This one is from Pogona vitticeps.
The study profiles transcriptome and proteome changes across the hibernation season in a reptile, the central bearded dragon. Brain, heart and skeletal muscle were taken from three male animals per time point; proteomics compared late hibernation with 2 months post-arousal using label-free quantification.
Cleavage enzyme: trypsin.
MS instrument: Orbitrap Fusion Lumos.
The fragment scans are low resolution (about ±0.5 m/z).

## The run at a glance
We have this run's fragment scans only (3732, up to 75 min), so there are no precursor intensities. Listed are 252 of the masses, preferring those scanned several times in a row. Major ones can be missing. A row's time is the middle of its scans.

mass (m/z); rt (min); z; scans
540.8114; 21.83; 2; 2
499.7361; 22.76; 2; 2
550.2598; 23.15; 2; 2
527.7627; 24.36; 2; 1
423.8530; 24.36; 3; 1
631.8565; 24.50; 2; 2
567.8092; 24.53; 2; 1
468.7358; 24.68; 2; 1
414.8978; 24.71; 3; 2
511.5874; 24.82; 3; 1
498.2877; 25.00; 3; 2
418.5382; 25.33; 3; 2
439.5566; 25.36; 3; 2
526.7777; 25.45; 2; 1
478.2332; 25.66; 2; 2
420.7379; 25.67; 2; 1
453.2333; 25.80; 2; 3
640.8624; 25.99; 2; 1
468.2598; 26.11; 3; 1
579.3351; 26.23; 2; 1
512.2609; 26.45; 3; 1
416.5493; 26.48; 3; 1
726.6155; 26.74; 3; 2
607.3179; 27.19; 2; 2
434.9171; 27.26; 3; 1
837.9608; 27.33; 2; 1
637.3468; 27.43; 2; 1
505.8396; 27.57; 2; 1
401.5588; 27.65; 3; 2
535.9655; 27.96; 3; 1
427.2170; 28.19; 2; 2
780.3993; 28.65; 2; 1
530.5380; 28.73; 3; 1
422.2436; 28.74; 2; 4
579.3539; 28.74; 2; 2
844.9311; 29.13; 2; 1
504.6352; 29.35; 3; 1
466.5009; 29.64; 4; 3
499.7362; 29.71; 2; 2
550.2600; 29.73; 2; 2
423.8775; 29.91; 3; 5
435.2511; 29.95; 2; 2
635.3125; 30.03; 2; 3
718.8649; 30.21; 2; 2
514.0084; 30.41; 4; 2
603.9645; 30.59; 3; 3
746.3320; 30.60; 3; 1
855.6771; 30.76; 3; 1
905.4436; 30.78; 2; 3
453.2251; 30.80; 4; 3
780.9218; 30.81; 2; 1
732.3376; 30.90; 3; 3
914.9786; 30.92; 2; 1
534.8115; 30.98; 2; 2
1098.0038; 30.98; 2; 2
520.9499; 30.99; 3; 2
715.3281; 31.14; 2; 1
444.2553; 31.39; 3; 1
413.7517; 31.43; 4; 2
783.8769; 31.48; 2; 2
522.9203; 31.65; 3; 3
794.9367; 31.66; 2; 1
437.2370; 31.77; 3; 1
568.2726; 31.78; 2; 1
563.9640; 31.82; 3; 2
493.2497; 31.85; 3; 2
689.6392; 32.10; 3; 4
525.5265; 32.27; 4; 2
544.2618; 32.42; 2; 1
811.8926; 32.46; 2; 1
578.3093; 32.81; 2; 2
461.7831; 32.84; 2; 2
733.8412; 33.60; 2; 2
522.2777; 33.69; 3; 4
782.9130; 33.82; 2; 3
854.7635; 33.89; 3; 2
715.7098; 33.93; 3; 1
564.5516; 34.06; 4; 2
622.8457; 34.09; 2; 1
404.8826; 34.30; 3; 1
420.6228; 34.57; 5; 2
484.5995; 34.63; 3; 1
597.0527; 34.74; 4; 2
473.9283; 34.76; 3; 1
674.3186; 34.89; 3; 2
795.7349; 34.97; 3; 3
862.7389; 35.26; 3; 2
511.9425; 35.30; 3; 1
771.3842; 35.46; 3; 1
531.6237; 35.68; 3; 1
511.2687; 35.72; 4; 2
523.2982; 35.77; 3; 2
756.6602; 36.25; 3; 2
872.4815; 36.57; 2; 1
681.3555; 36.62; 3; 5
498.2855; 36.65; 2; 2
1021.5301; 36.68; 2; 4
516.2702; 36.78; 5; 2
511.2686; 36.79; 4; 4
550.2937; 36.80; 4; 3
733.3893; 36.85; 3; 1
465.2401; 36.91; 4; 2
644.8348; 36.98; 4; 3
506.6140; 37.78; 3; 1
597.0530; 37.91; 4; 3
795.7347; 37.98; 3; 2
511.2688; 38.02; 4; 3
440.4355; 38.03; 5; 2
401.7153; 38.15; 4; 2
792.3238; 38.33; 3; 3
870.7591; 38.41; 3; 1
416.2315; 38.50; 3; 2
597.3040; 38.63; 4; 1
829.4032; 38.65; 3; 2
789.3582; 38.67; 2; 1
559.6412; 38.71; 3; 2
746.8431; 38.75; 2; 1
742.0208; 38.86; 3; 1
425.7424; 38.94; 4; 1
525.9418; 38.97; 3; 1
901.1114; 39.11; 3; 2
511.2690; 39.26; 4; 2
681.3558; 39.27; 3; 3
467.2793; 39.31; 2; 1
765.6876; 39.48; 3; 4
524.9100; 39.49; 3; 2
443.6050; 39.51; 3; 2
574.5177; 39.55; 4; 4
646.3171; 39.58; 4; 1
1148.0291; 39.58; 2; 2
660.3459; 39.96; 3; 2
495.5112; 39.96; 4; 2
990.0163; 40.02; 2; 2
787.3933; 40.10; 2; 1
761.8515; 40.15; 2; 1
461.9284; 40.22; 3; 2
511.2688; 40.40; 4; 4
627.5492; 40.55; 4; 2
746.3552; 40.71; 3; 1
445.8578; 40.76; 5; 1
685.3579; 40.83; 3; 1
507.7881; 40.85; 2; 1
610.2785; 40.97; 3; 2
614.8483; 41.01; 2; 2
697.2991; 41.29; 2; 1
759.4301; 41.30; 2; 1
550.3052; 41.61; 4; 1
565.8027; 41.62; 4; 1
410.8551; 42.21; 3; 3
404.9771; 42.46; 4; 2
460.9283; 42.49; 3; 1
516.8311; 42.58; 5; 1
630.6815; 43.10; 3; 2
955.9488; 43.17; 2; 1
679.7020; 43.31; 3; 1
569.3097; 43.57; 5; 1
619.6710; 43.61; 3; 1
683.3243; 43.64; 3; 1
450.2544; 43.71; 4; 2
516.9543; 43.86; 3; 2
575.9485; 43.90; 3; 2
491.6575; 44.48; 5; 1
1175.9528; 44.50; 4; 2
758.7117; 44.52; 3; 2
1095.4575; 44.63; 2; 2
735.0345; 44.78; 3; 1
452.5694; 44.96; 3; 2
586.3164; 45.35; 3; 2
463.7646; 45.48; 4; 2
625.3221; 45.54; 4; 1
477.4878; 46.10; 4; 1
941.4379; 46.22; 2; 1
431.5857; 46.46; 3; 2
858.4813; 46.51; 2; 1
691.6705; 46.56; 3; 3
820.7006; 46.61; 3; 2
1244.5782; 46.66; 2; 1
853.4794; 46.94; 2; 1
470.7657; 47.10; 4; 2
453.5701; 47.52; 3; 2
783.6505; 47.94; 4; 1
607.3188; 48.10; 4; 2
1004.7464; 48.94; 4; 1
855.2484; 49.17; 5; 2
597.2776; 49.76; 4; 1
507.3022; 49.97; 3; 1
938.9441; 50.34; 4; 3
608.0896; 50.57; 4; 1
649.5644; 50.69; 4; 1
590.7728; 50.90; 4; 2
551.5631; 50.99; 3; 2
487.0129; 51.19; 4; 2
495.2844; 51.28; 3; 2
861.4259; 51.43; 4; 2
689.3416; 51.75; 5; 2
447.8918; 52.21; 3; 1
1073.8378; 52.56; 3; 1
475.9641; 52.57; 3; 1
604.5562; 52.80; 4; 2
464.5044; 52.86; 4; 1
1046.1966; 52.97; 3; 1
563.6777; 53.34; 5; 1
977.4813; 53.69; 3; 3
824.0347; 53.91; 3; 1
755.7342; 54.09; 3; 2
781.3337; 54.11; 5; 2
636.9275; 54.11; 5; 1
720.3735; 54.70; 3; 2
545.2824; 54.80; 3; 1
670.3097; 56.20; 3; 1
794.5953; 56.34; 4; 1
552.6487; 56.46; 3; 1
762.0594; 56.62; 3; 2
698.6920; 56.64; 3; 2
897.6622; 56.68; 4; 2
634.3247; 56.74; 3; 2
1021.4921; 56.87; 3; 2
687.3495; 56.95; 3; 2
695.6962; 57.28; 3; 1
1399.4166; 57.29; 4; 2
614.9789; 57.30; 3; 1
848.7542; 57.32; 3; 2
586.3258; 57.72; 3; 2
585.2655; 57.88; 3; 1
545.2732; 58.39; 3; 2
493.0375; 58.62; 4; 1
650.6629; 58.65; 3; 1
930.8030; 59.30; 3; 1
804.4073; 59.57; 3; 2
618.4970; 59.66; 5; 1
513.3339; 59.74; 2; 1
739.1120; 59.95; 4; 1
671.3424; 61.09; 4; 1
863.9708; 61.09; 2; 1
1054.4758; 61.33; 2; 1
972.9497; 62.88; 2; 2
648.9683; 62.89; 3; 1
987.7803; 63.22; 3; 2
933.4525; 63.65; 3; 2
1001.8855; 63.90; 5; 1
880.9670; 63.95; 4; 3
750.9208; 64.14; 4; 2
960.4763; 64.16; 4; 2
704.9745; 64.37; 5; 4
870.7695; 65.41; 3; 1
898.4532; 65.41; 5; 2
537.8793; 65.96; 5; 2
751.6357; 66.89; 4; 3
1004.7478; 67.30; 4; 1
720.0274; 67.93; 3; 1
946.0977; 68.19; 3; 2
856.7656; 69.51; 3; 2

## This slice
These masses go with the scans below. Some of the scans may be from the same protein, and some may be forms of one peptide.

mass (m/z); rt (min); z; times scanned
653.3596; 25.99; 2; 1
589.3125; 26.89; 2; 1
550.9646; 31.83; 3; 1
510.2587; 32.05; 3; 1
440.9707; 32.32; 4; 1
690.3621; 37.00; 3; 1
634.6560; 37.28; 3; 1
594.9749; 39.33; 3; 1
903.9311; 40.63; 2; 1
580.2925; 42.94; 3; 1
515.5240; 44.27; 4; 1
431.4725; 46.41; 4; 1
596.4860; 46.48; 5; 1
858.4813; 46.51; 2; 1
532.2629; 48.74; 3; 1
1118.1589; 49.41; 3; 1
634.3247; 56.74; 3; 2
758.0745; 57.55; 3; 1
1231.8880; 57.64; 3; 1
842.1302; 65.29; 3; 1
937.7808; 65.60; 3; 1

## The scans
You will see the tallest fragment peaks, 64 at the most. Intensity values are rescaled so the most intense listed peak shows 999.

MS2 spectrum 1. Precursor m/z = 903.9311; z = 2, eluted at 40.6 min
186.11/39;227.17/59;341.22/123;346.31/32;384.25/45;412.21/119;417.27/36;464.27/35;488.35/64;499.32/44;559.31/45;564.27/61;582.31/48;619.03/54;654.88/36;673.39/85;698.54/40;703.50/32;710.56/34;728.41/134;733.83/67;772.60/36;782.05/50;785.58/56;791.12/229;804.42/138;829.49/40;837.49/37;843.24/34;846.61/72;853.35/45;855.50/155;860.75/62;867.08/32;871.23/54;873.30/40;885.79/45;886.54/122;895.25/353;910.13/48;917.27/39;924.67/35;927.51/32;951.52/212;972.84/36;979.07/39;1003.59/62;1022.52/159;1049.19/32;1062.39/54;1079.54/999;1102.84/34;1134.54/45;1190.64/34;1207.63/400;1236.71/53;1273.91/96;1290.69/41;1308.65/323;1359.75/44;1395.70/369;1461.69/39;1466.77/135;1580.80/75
Peak identities:
346.31  y3 +GNR
417.27  y4 +A
488.35  y5 +A
559.31  y6 +A
673.39  y7 +N
804.42  y8 +M
951.52  y9 +F
1022.52  y10 +A
1079.54  y11 +G
1207.63  y12 +K
1308.65  y13 +T
654.88  y13^2
1395.70  y14 +S
698.54  y14^2
1466.77  y15 +A
733.83  y15^2
1580.80  y16 +N
791.12  y16^2
855.50  y17^2 +E
227.17  b2 +PE
341.22  b3 +N
412.21  b4 +A
499.32  b5 +S
728.41  b7 +TK
1003.59  b10 +GAF
1134.54  b11 +M
1461.69  b15
1190.64  y12-NH3
1290.69  y13-H2O
582.31  b6-H2O
384.25  a4
895.25  parent-H2O^2
Putative peptide: PENASTKGAFMNAAAGNR (99%)
Source protein: T-complex protein 1 subunit delta (CCT4, A0A6J0TJ35)

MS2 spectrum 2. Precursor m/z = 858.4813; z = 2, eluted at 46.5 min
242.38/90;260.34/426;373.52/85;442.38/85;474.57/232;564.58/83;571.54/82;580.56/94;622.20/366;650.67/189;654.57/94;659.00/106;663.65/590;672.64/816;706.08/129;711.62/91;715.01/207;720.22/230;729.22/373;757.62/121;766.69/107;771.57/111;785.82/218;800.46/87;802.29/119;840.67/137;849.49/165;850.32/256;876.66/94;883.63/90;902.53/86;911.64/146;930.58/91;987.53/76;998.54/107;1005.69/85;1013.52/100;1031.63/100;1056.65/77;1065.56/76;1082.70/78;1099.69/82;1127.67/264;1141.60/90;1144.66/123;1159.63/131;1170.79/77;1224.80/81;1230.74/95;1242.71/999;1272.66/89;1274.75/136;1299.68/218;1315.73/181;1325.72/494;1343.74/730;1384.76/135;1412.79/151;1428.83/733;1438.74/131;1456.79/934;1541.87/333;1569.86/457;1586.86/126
Peak identities:
260.34  y2 +LK
876.66  y8
1005.69  y9 +E
1274.75  y11 +LR
766.69  y13^2 +KE
802.29  y14^2 +A
442.38  b4
711.62  b6 +LR
840.67  b7 +E
911.64  b8 +A
998.54  b9 +S
1127.67  b10 +E
564.58  b10^2
1242.71  b11 +D
622.20  b11^2
1343.74  b12 +T
672.64  b12^2
1456.79  b13 +I
729.22  b13^2
1569.86  b14 +L
987.53  y9-H2O
1144.66  y10-NH3
757.62  y13-H2O^2
1325.72  b12-H2O
1438.74  b13-H2O
883.63  a8
1099.69  a10
1315.73  a12
849.49  parent-H2O^2
Putative peptide: IAKELREASEDTILK (99%)
Source protein: ATP synthase F(0) complex subunit e, mitochondrial (ATP5ME, A0A6J0SB83)

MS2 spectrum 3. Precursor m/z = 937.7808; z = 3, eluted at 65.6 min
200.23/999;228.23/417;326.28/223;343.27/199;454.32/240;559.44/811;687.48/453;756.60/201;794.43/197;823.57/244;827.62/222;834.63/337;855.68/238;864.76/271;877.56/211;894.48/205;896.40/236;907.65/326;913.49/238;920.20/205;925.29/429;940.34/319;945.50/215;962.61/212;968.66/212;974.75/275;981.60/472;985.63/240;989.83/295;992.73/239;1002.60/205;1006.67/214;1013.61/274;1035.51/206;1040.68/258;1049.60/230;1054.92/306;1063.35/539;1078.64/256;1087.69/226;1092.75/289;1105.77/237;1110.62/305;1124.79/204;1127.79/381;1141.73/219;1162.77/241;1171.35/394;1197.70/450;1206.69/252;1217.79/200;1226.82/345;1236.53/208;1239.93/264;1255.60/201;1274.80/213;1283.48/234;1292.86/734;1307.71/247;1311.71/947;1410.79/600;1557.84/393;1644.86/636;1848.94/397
Peak identities:
559.44  y5
687.48  y6 +K
834.63  y7 +F
981.60  y8 +F
1110.62  y9 +E
1197.70  y10 +S
1311.71  y11 +N
1410.79  y12 +V
1557.84  y13 +F
1644.86  y14 +S
896.40  y15^2 +F
1848.94  y16 +G
925.29  y16^2
1127.79  y19^2 +EFE
1171.35  y20^2 +S
1292.86  y22^2 +DQ
228.23  b2 +NI
343.27  b3 +D
1239.93  b21^2
326.28  b3-NH3
454.32  b4-NH3
945.50  b8-H2O
1236.53  b11-H2O
200.23  a2
989.83  y17^2 or b17^2
1063.35  y18^2 or b18^2
Putative peptide: NIDQSEFEGFSFVNSEFFKPEVKS (99%)
Source protein: Protein kinase C (PRKCB, A0ABM5F0Z6)

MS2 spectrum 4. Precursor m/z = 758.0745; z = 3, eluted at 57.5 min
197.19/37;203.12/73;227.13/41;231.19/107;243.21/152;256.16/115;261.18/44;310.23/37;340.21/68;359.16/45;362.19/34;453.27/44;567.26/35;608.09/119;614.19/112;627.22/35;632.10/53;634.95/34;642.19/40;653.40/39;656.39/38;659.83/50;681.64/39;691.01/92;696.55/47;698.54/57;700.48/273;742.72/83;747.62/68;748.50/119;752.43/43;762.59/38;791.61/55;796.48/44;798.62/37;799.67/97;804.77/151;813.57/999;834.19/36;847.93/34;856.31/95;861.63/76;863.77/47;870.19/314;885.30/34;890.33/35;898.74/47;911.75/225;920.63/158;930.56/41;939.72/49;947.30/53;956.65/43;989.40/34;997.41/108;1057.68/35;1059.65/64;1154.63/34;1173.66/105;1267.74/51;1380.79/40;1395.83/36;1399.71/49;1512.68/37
Peak identities:
261.18  y2 +EL
362.19  y3 +T
231.19  b2 +MV
359.16  b3 +Q
930.56  b8
1059.65  b9 +E
1173.66  b10 +N
1399.71  b12 +PE
700.48  b12^2
1512.68  b13 +I
813.57  b14^2 +I
870.19  b15^2 +I
920.63  b16^2 +T
614.19  b16^3
243.21  y2-H2O
804.77  b14-H2O^2
911.75  b16-H2O^2
203.12  a2
Putative peptide: MVQSKKDIENPEIIITATEL (99%)
Source protein: Pyridoxal kinase (PDXK, A0ABM5FY06)

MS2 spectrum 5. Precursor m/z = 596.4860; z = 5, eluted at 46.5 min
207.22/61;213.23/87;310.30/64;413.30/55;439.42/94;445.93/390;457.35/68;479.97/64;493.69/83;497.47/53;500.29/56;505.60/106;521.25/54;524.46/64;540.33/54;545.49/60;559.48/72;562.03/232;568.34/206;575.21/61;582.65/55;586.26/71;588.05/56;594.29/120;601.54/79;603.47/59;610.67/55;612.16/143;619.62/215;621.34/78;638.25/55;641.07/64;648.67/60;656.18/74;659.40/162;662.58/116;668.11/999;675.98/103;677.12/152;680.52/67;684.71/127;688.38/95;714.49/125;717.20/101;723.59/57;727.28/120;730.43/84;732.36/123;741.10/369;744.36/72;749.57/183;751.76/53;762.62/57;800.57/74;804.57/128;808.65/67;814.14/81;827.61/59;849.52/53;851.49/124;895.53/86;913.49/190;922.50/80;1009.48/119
Peak identities:
714.49  y6
851.49  y7 +H
922.50  y8 +A
1009.48  y9 +S
562.03  y10^2 +L
619.62  y11^2 +D
668.11  y12^2 +P
749.57  y13^2 +Y
814.14  y14^2 +E
800.57  b7
913.49  b8 +L
457.35  b8^2
612.16  b11^2 +PPD
741.10  b13^2 +EE
413.30  b4-NH3
895.53  b8-H2O
505.60  y9^2 or b9^2
Putative peptide: APFNNQKLPPDEEYPDLSAHNNHMAK via the M+1 peak (99%)
Source protein: creatine kinase (CKB, A0A6J0UZ67)

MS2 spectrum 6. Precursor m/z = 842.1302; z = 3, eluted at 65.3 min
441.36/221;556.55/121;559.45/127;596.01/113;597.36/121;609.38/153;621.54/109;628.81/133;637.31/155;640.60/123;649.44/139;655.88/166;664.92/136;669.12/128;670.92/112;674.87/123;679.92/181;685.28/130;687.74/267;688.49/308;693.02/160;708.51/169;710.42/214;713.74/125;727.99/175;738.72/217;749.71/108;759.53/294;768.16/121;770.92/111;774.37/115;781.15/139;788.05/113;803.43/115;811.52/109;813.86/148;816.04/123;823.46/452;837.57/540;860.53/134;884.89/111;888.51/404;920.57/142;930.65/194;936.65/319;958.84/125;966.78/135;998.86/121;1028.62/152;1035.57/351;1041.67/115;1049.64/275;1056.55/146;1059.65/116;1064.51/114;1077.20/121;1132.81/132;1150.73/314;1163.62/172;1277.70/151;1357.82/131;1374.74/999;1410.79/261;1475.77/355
Peak identities:
559.45  y5
688.49  y6 +E
759.53  y7 +A
888.51  y8 +E
1035.57  y9 +F
1163.62  y10 +Q
1277.70  y11 +N
1374.74  y12 +P
1475.77  y13 +T
738.72  y13^2
441.36  b4
708.51  b7 +PVA
823.46  b8 +D
936.65  b9 +I
1049.64  b10 +I
1150.73  b11 +T
Putative peptide: NKVVPVADIITPNQFEAELLTGR (99%)
Source protein: Pyridoxal kinase (PDXK, A0ABM5FY06)

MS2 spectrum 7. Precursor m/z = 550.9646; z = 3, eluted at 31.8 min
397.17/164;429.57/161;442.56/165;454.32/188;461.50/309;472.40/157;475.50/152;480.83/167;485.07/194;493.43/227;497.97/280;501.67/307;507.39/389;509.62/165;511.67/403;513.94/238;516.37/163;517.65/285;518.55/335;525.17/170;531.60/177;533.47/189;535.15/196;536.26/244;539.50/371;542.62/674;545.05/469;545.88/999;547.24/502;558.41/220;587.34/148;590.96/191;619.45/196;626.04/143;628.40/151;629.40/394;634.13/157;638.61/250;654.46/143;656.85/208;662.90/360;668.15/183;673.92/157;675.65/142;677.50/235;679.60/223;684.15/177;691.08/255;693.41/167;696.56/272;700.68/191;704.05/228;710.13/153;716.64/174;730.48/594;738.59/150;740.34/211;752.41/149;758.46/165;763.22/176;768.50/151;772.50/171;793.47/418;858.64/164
Peak identities:
558.41  y5
629.40  y6 +A
730.48  y7 +T
858.64  y8 +K
691.08  y13^2
793.47  b7
461.50  b8^2 +K
511.67  b9^2 +T
547.24  b10^2 +A
545.05  parent-H2O^3
Putative peptide: NRHAQGEKTAGINVR (99%)
Source protein: T-complex protein 1 subunit delta (CCT4, A0A6J0TJ35)

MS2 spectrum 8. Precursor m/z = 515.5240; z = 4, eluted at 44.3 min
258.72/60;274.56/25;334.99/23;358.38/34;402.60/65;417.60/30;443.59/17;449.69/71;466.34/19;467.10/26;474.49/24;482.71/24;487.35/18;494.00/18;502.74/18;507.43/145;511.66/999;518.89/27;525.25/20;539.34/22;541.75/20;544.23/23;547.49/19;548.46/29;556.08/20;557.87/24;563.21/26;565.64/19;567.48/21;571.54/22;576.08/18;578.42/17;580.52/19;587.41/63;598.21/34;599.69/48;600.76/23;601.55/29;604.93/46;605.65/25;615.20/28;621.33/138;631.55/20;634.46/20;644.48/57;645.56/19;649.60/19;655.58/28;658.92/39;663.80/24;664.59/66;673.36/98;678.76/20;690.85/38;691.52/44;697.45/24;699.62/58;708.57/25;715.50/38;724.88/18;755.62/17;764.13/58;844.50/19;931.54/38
Peak identities:
644.48  y5
715.50  y6 +A
931.54  y8 +SE
604.93  y10^2 +NY
645.56  y5 iso1
Putative peptide: QMKNIVHNYSEAEIKVR (99%)
Source protein: Epsin-1 isoform X1 (EPN1, A0A6J0U5G0)

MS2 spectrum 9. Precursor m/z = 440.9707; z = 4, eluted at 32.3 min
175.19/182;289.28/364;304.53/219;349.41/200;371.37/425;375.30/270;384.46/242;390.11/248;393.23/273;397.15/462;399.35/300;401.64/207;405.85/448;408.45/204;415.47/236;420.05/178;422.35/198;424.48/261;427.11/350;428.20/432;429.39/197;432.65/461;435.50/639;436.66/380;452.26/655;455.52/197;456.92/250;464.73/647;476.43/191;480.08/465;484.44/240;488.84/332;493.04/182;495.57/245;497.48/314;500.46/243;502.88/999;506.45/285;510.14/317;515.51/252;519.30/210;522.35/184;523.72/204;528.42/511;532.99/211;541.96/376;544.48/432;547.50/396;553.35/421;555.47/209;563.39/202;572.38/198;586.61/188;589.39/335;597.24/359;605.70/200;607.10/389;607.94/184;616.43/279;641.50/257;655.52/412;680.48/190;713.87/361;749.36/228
Peak identities:
175.19  y1 +R
289.28  y3 +GG
452.26  y4 +Y
589.39  y5 +H
749.36  y6 +C(+57.02)
375.30  y6^2
488.84  y8^2 +QV
553.35  y9^2 +E
528.42  b5
393.23  b7^2 +KE
655.52  b11^2
572.38  y5-NH3
384.46  b7-H2O^2
Putative peptide: NRGVTKEQVC(+57.02)HYGGR (99%)
Source protein: Neurogenic locus notch homolog protein 3 isoform X1 (NOTCH3, A0ABM5FM19)

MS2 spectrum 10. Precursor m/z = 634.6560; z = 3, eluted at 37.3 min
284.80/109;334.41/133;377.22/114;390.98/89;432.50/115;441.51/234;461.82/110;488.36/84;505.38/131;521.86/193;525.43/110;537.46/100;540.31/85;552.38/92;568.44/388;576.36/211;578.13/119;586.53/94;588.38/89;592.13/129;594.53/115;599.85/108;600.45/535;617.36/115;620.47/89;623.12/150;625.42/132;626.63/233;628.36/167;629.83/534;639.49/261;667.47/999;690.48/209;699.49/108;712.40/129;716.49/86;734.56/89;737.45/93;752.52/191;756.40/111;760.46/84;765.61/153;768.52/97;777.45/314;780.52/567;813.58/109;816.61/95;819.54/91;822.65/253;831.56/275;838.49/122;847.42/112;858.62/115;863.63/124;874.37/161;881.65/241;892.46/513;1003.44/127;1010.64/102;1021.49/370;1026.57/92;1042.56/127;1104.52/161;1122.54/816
Peak identities:
377.22  y3 +ETK
505.38  y4 +Q
576.36  y5 +A
690.48  y6 +N
777.45  y7 +S
892.46  y8 +D
1021.49  y9 +E
1122.54  y10 +T
858.62  y15^2
568.44  b5
284.80  b5^2
667.47  b6 +V
334.41  b6^2
390.98  b7^2 +I
881.65  b8 +T
441.51  b8^2
1010.64  b9 +E
699.49  b13^2
432.50  b8-H2O^2
639.49  a6
752.52  a7
780.52  b7 or y14^2
Putative peptide: SVRPQVITEDSNAQETK (99%)
Source protein: Adipocyte plasma membrane-associated protein (APMAP, A0A6J0TWE1)

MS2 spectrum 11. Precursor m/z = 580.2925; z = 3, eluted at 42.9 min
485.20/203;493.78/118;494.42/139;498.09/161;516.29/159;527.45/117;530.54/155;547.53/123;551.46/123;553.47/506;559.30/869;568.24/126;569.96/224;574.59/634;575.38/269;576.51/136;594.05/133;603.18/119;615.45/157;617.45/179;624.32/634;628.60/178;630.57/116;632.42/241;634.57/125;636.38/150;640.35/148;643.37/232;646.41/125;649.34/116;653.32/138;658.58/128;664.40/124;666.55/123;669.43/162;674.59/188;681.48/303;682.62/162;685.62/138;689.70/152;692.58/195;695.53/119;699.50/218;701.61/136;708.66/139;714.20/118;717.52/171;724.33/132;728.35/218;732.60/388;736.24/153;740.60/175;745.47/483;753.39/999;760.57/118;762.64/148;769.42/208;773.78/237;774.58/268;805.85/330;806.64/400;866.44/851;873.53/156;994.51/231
Peak identities:
553.47  y4
624.32  y5 +A
753.39  y6 +E
866.44  y7 +I
994.51  y8 +K
498.09  y8^2
732.60  y12^2
805.85  y13^2 +M(+15.99)
632.42  b5
745.47  b6 +L
873.53  b7 +K
594.05  b10^2 +IEA
574.59  parent-H2O^3
Putative peptide: KM(+15.99)VEQLKIEASMC(+57.02)R (99%)
Source protein: Guanine nucleotide-binding protein subunit gamma (GNG3, A0A6J0TZN0)

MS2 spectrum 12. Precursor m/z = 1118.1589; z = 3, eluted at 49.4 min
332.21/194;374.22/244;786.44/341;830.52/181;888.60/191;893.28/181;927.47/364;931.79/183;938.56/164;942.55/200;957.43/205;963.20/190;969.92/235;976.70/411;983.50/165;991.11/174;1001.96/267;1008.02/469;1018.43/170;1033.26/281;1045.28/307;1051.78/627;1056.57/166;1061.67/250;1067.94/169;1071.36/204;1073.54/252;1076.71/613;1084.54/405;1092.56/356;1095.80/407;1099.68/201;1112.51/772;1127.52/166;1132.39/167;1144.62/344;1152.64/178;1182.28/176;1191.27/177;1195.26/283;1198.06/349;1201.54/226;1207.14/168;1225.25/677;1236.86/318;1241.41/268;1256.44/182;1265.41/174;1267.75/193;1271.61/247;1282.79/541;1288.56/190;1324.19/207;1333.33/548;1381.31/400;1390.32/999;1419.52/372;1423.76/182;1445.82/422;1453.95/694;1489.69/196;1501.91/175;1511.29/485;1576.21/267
Peak identities:
374.22  y3 +AQR
786.44  y7
1061.67  y9 +C(+57.02)D
830.52  y14^2
976.70  y16^2 +YE
1033.26  y17^2 +I
1076.71  y18^2 +S
1225.25  y20^2 +C(+57.02)H
1282.79  y21^2 +D
1333.33  y22^2 +T
1390.32  y23^2 +N
927.47  y23^3
1511.29  y25^2 +LE
1008.02  y25^3
1051.78  y26^3 +M
332.21  b3 +SLM
1201.54  b10
1288.56  b11 +S
1324.19  y22-H2O^2
1423.76  b24-H2O^2
1112.51  parent-H2O^3
Putative peptide: SLMLENTDC(+57.02)HSIYEESPERC(+57.02)DTPVDAQR (99%)
Source protein: WD repeat-containing protein 47 isoform X1 (WDR47, A0A6J0SZY9)

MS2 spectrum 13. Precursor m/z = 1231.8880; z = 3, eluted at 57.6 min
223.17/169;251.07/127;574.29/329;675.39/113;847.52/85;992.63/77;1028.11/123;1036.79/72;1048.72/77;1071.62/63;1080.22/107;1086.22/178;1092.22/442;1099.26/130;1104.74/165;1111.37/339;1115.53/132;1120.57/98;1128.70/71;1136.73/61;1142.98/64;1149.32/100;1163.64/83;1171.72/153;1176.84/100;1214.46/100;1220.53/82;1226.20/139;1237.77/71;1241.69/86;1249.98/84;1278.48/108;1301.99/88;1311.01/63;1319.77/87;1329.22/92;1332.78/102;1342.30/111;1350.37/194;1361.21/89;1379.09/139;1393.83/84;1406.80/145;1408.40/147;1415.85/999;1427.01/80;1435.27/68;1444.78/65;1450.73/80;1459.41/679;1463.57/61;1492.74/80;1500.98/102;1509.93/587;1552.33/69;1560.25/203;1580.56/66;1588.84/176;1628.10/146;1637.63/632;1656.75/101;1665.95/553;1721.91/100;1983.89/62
Peak identities:
574.29  y5
675.39  y6 +T
847.52  y8 +AT
1115.53  y10 +HM
1278.48  y11 +Y
1656.75  y15
1983.89  y18 +NGR
992.63  y18^2
1028.11  y19^2 +A
1171.72  y22^2 +TSV
1301.99  y24^2 +EM
1415.85  y26^2 +PM
1459.41  y27^2 +S
1509.93  y28^2 +T
1560.25  y29^2 +T
1588.84  y30^2 +G
1637.63  y31^2 +P
1092.22  y31^3
1665.95  y32^2 +G
251.07  b2 +SY
1136.73  b22^2
1406.80  y26-H2O^2
223.17  a2
1226.20  parent-H2O^3
Putative peptide: SYLGPGTTSPMEMTSVANGRFSSGYHMATTPESEL (99%)
Source protein: Transporter (SLC6A17, A0A6J0V526)

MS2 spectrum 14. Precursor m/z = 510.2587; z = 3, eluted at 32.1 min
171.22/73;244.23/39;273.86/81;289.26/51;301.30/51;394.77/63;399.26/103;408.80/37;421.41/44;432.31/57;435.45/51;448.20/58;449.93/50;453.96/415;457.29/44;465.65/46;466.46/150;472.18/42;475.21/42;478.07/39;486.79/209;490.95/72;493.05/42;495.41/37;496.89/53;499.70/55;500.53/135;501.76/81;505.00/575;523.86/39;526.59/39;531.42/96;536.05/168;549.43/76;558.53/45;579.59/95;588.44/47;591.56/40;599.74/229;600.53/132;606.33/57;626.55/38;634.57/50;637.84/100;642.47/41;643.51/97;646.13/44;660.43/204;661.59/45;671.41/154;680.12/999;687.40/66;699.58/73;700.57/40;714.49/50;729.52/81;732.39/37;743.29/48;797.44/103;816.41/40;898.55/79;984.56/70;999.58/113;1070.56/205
Peak identities:
244.23  y2 +PK
301.30  y3 +G
432.31  y4 +M
531.42  y5 +V
660.43  y6 +E
797.44  y7 +H
399.26  y7^2
898.55  y8 +T
449.93  y8^2
999.58  y9 +T
500.53  y9^2
1070.56  y10 +A
536.05  y10^2
599.74  y11^2 +K
680.12  y12^2 +C(+57.02)
453.96  y12^3
729.52  y13^2 +V
486.79  y13^3
171.22  b2 +AV
732.39  b7
435.45  b8^2 +H
549.43  b10^2 +EV
643.51  b12^2 +MG
642.47  y6-H2O
661.59  y6 iso1
Putative peptide: AVC(+57.02)KATTHEVMGPK (99%)
Source protein: Clathrin coat assembly protein AP180 isoform X2 (SNAP91, A0A6J0TLJ6)

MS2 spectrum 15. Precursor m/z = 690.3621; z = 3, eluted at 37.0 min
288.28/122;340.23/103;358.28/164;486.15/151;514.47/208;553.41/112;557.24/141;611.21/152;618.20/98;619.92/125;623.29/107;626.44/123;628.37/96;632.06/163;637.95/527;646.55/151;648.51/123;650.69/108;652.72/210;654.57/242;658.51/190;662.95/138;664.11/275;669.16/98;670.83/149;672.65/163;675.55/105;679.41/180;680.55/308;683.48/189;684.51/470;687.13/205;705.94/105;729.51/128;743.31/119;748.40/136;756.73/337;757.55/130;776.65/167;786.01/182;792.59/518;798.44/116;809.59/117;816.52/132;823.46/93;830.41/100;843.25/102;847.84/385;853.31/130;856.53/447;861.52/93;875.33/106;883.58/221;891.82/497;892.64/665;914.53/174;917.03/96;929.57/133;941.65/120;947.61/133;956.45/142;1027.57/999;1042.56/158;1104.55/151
Peak identities:
288.28  y2 +LR
658.51  y5 +QLE
729.51  y6 +A
816.52  y7 +S
1027.57  y9 +PN
664.11  y12^2 +GNK
756.73  y14^2 +GE
792.59  y15^2 +A
856.53  y16^2 +Q
956.45  y18^2 +KA
637.95  y18^3
358.28  b4
557.24  b6 +QA
743.31  b8 +GE
914.53  b10 +GN
1042.56  b11 +K
670.83  b14^2 +PNS
340.23  b4-H2O
486.15  b5 or y13^3
891.82  b18^2 or y17^2
684.51  parent-H2O^3
Putative peptide: SAKAQAGEGNKPNSAQLELR (99%)
Source protein: Pyridoxal kinase (PDXK, A0ABM5FY06)

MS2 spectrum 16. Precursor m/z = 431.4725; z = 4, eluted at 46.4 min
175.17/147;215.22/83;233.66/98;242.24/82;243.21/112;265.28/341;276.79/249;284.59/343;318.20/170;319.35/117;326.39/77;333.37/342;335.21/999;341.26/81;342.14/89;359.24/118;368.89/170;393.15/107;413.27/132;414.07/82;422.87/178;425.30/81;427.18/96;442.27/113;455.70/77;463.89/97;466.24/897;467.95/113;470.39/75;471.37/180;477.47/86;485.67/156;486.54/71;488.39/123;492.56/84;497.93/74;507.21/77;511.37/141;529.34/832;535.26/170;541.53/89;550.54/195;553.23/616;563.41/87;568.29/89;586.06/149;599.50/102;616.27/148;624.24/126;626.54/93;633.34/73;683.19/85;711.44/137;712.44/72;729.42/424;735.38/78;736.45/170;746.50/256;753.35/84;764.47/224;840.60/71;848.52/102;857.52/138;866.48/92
Against scan 11, the neutral mass is about 15.99 Da lighter. The peaks in common include that scan's y4, y5, y6, y7 and y8^2. Shifted by that mass, divided by the ion's charge: scan 11's b5 to 616.27, b6 to 729.42, b7 to 857.52, b10^2 to 586.06.
Peak identities:
175.17  y1 +R
335.21  y2 +C(+57.02)
466.24  y3 +M
233.66  y3^2
553.23  y4 +S
624.24  y5 +A
753.35  y6 +E
866.48  y7 +I
497.93  y8^2 +K
683.19  y11^2 +EQL
455.70  y11^3
359.24  b3 +KMV
616.27  b5 +EQ
729.42  b6 +L
857.52  b7 +K
550.54  b9^2 +IE
586.06  b10^2 +A
318.20  y2-NH3
535.26  y4-H2O
735.38  y6-H2O
341.26  b3-H2O
470.39  b4-H2O
711.44  b6-H2O
427.18  parent-H2O^4
Putative peptide: KMVEQLKIEASMC(+57.02)R (99%)
Source protein: Guanine nucleotide-binding protein subunit gamma (GNG3, A0A6J0TZN0)

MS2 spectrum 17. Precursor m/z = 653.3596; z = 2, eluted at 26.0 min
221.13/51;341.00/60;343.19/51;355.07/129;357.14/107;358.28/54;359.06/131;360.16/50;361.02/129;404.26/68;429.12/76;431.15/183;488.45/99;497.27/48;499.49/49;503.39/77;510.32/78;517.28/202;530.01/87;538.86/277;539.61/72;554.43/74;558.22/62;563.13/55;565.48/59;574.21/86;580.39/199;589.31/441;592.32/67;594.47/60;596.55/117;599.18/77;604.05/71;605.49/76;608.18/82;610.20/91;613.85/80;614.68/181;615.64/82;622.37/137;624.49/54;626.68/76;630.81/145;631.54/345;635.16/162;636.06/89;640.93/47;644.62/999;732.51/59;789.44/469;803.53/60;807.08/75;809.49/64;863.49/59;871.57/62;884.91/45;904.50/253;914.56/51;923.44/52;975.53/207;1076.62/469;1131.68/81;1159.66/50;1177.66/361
Peak identities:
404.26  y3 +TQR
503.39  y4 +V
631.54  y5 +K
732.51  y6 +T
789.44  y7 +G
904.50  y8 +D
975.53  y9 +A
488.45  y9^2
1076.62  y10 +T
538.86  y10^2
1177.66  y11 +T
589.31  y11^2
517.28  b5
574.21  b6 +G
803.53  b8 +TK
1131.68  b11 +VTQ
530.01  y10-H2O^2
1159.66  y11-H2O
580.39  y11-H2O^2
644.62  parent-H2O^2
Putative peptide: KTTADGTKVTQR (99%)
Source protein: Pyridoxal kinase (PDXK, A0ABM5FY06)

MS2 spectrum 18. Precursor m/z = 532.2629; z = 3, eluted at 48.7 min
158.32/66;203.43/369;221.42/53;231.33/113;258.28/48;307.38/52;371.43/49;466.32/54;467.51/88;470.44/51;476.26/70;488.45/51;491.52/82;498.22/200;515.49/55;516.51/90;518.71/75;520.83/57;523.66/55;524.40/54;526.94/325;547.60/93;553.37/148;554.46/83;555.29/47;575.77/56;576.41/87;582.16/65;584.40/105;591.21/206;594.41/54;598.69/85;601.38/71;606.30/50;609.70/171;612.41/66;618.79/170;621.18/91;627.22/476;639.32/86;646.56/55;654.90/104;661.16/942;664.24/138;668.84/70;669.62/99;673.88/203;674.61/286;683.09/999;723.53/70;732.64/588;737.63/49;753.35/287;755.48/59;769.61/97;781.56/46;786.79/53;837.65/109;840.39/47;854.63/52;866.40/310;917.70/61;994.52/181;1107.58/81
Against scan 16, the neutral mass is about 128.09 Da lighter. The peaks in common include scan 16's y3, y4, y6, y7, y8^2 and y11^2. Moved by the same mass: scan 16's b6 to 601.38 (b5 here).
Peak identities:
466.32  y3 +MC(+57.02)R
553.37  y4 +S
753.35  y6 +EA
866.40  y7 +I
994.52  y8 +K
498.22  y8^2
1107.58  y9 +L
618.79  y10^2 +Q
683.09  y11^2 +E
732.64  y12^2 +V
601.38  b5
606.30  y5-H2O
673.88  y11-H2O^2
723.53  y12-H2O^2
584.40  b5-NH3
Putative peptide: MVEQLKIEASMC(+57.02)R (99%)
Source protein: Guanine nucleotide-binding protein subunit gamma (GNG3, A0A6J0TZN0)

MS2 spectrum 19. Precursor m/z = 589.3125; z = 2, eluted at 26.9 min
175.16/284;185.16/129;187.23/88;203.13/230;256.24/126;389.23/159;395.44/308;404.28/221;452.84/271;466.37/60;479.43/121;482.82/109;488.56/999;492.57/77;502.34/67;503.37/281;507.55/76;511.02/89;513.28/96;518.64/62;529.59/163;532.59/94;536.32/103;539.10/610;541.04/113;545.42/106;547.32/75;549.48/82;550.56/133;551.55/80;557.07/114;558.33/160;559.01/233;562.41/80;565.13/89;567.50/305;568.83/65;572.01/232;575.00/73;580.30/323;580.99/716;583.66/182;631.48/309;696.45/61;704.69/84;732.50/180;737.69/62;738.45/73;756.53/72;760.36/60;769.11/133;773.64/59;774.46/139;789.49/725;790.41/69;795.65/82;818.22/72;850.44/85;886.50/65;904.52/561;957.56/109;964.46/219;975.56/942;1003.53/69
Against scan 17, this peptide measures about 128.09 Da lighter. The peaks in common include scan 17's y4, y5, y6, y7, y8, y9, y9^2 and y10^2. Shifted by that mass: that scan's b5 to 389.23 (b4 here), b11 to 1003.53 (b10 here).
Peak identities:
404.28  y3 +TQR
503.37  y4 +V
631.48  y5 +K
732.50  y6 +T
789.49  y7 +G
395.44  y7^2
904.52  y8 +D
452.84  y8^2
975.56  y9 +A
488.56  y9^2
539.10  y10^2 +T
203.13  b2 +TT
389.23  b4 +AD
547.32  b6 +GT
774.46  b8 +KV
1003.53  b10 +TQ
502.34  b10^2
886.50  y8-H2O
957.56  y9-H2O
185.16  b2-H2O
256.24  b3-H2O
756.53  b8-H2O
175.16  y1 or a2
580.30  parent-H2O^2
790.41  y7 iso1
Putative peptide: TTADGTKVTQR (99%)
Source protein: Pyridoxal kinase (PDXK, A0ABM5FY06)

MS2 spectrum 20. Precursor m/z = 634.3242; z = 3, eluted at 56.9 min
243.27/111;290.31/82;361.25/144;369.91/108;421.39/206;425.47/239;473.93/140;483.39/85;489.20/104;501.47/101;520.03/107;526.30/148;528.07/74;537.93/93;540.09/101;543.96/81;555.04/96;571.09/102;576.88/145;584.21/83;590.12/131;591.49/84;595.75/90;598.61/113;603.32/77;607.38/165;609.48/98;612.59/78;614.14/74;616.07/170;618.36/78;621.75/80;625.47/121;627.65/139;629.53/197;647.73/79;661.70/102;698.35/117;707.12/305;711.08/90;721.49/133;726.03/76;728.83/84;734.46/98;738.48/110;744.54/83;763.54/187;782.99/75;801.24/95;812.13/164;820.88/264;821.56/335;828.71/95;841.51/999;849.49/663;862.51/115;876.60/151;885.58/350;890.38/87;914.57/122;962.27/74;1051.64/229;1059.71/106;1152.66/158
Peak identities:
489.20  y4
607.38  y10^2
841.51  y15^2
290.31  b3 +SMA
361.25  b4 +A
914.57  b9
1051.64  b10 +H
526.30  b10^2
1152.66  b11 +T
576.88  b11^2
625.47  b12^2 +P
707.12  b13^2 +Y
763.54  b14^2 +L
820.88  b15^2 +D
885.58  b16^2 +E
243.27  y2-H2O
812.13  b15-H2O^2
876.60  b16-H2O^2
Putative peptide: SMAARGNLIHTPYLDEL (99%)
Source protein: Cytochrome b-c1 complex subunit 2, mitochondrial (UQCRC2, A0A6J0U360)

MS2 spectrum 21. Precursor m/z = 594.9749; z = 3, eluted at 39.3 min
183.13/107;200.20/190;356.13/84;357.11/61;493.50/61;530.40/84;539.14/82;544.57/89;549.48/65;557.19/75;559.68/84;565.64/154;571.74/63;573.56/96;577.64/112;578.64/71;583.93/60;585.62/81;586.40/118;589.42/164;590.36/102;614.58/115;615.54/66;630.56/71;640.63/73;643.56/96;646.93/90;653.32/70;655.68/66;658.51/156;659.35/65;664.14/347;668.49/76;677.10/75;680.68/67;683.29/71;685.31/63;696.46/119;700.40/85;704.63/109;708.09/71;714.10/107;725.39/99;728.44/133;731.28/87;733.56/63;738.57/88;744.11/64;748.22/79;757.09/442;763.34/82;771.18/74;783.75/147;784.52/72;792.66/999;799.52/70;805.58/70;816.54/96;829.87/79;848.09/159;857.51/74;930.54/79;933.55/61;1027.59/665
Relative to scan 15, the neutral mass is about 286.16 Da lighter. The peaks in common include that scan's y5, y7, y9, y12^2, y14^2 and y15^2.
Peak identities:
530.40  y4
658.51  y5 +Q
816.54  y7 +SA
930.54  y8 +N
1027.59  y9 +P
664.14  y12^2 +GNK
728.44  y13^2 +E
757.09  y14^2 +G
792.66  y15^2 +A
200.20  b2 +AQ
799.52  y7-NH3
183.13  b2-NH3
589.42  parent-H2O^3
659.35  y5 iso1
Putative peptide: AQAGEGNKPNSAQLELR (99%)
Source protein: Pyridoxal kinase (PDXK, A0ABM5FY06)

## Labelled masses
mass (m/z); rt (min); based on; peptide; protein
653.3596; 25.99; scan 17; KTTADGTKVTQR; PDXK
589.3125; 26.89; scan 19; TTADGTKVTQR; PDXK
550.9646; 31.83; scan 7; NRHAQGEKTAGINVR; CCT4
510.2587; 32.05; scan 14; AVC(+57.02)KATTHEVMGPK; SNAP91
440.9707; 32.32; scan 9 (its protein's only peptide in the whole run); NRGVTKEQVC(+57.02)HYGGR; NOTCH3 (rests on one peptide)
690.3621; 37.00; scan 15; SAKAQAGEGNKPNSAQLELR; PDXK
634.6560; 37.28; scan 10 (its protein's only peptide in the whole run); SVRPQVITEDSNAQETK; APMAP (rests on one peptide)
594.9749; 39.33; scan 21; AQAGEGNKPNSAQLELR; PDXK
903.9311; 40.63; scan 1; PENASTKGAFMNAAAGNR; CCT4
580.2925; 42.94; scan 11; KM(+15.99)VEQLKIEASMC(+57.02)R; GNG3
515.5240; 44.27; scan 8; QMKNIVHNYSEAEIKVR; EPN1
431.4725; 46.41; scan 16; KMVEQLKIEASMC(+57.02)R; GNG3
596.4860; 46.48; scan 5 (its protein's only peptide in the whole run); APFNNQKLPPDEEYPDLSAHNNHMAK via the M+1 peak; CKB (rests on one peptide)
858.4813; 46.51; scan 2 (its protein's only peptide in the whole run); IAKELREASEDTILK; ATP5ME (rests on one peptide)
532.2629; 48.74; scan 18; MVEQLKIEASMC(+57.02)R; GNG3
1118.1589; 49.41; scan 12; SLMLENTDC(+57.02)HSIYEESPERC(+57.02)DTPVDAQR; WDR47
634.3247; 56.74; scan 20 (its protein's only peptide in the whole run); SMAARGNLIHTPYLDEL; UQCRC2 (rests on one peptide)
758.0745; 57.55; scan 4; MVQSKKDIENPEIIITATEL; PDXK
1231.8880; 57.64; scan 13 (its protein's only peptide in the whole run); SYLGPGTTSPMEMTSVANGRFSSGYHMATTPESEL; SLC6A17 (rests on one peptide)
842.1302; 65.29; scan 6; NKVVPVADIITPNQFEAELLTGR; PDXK
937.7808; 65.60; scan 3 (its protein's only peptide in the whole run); NIDQSEFEGFSFVNSEFFKPEVKS; PRKCB (rests on one peptide)

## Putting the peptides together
- Scans 1 and 7: 2 peptides of T-complex protein 1 subunit delta (CCT4, A0A6J0TJ35). These scans cover residues 113-130 and 598-612 of its 655 residues.
- Scans 4, 6, 15, 17, 19 and 21: 6 peptides of Pyridoxal kinase (PDXK, A0ABM5FY06). These scans cover residues 140-162, 209-220 and 275-314 of its 314 residues.
- Scans 11, 16 and 18: 2 peptides of Guanine nucleotide-binding protein subunit gamma (GNG3, A0A6J0TZN0). These scans cover residues 18-31 of its 75 residues.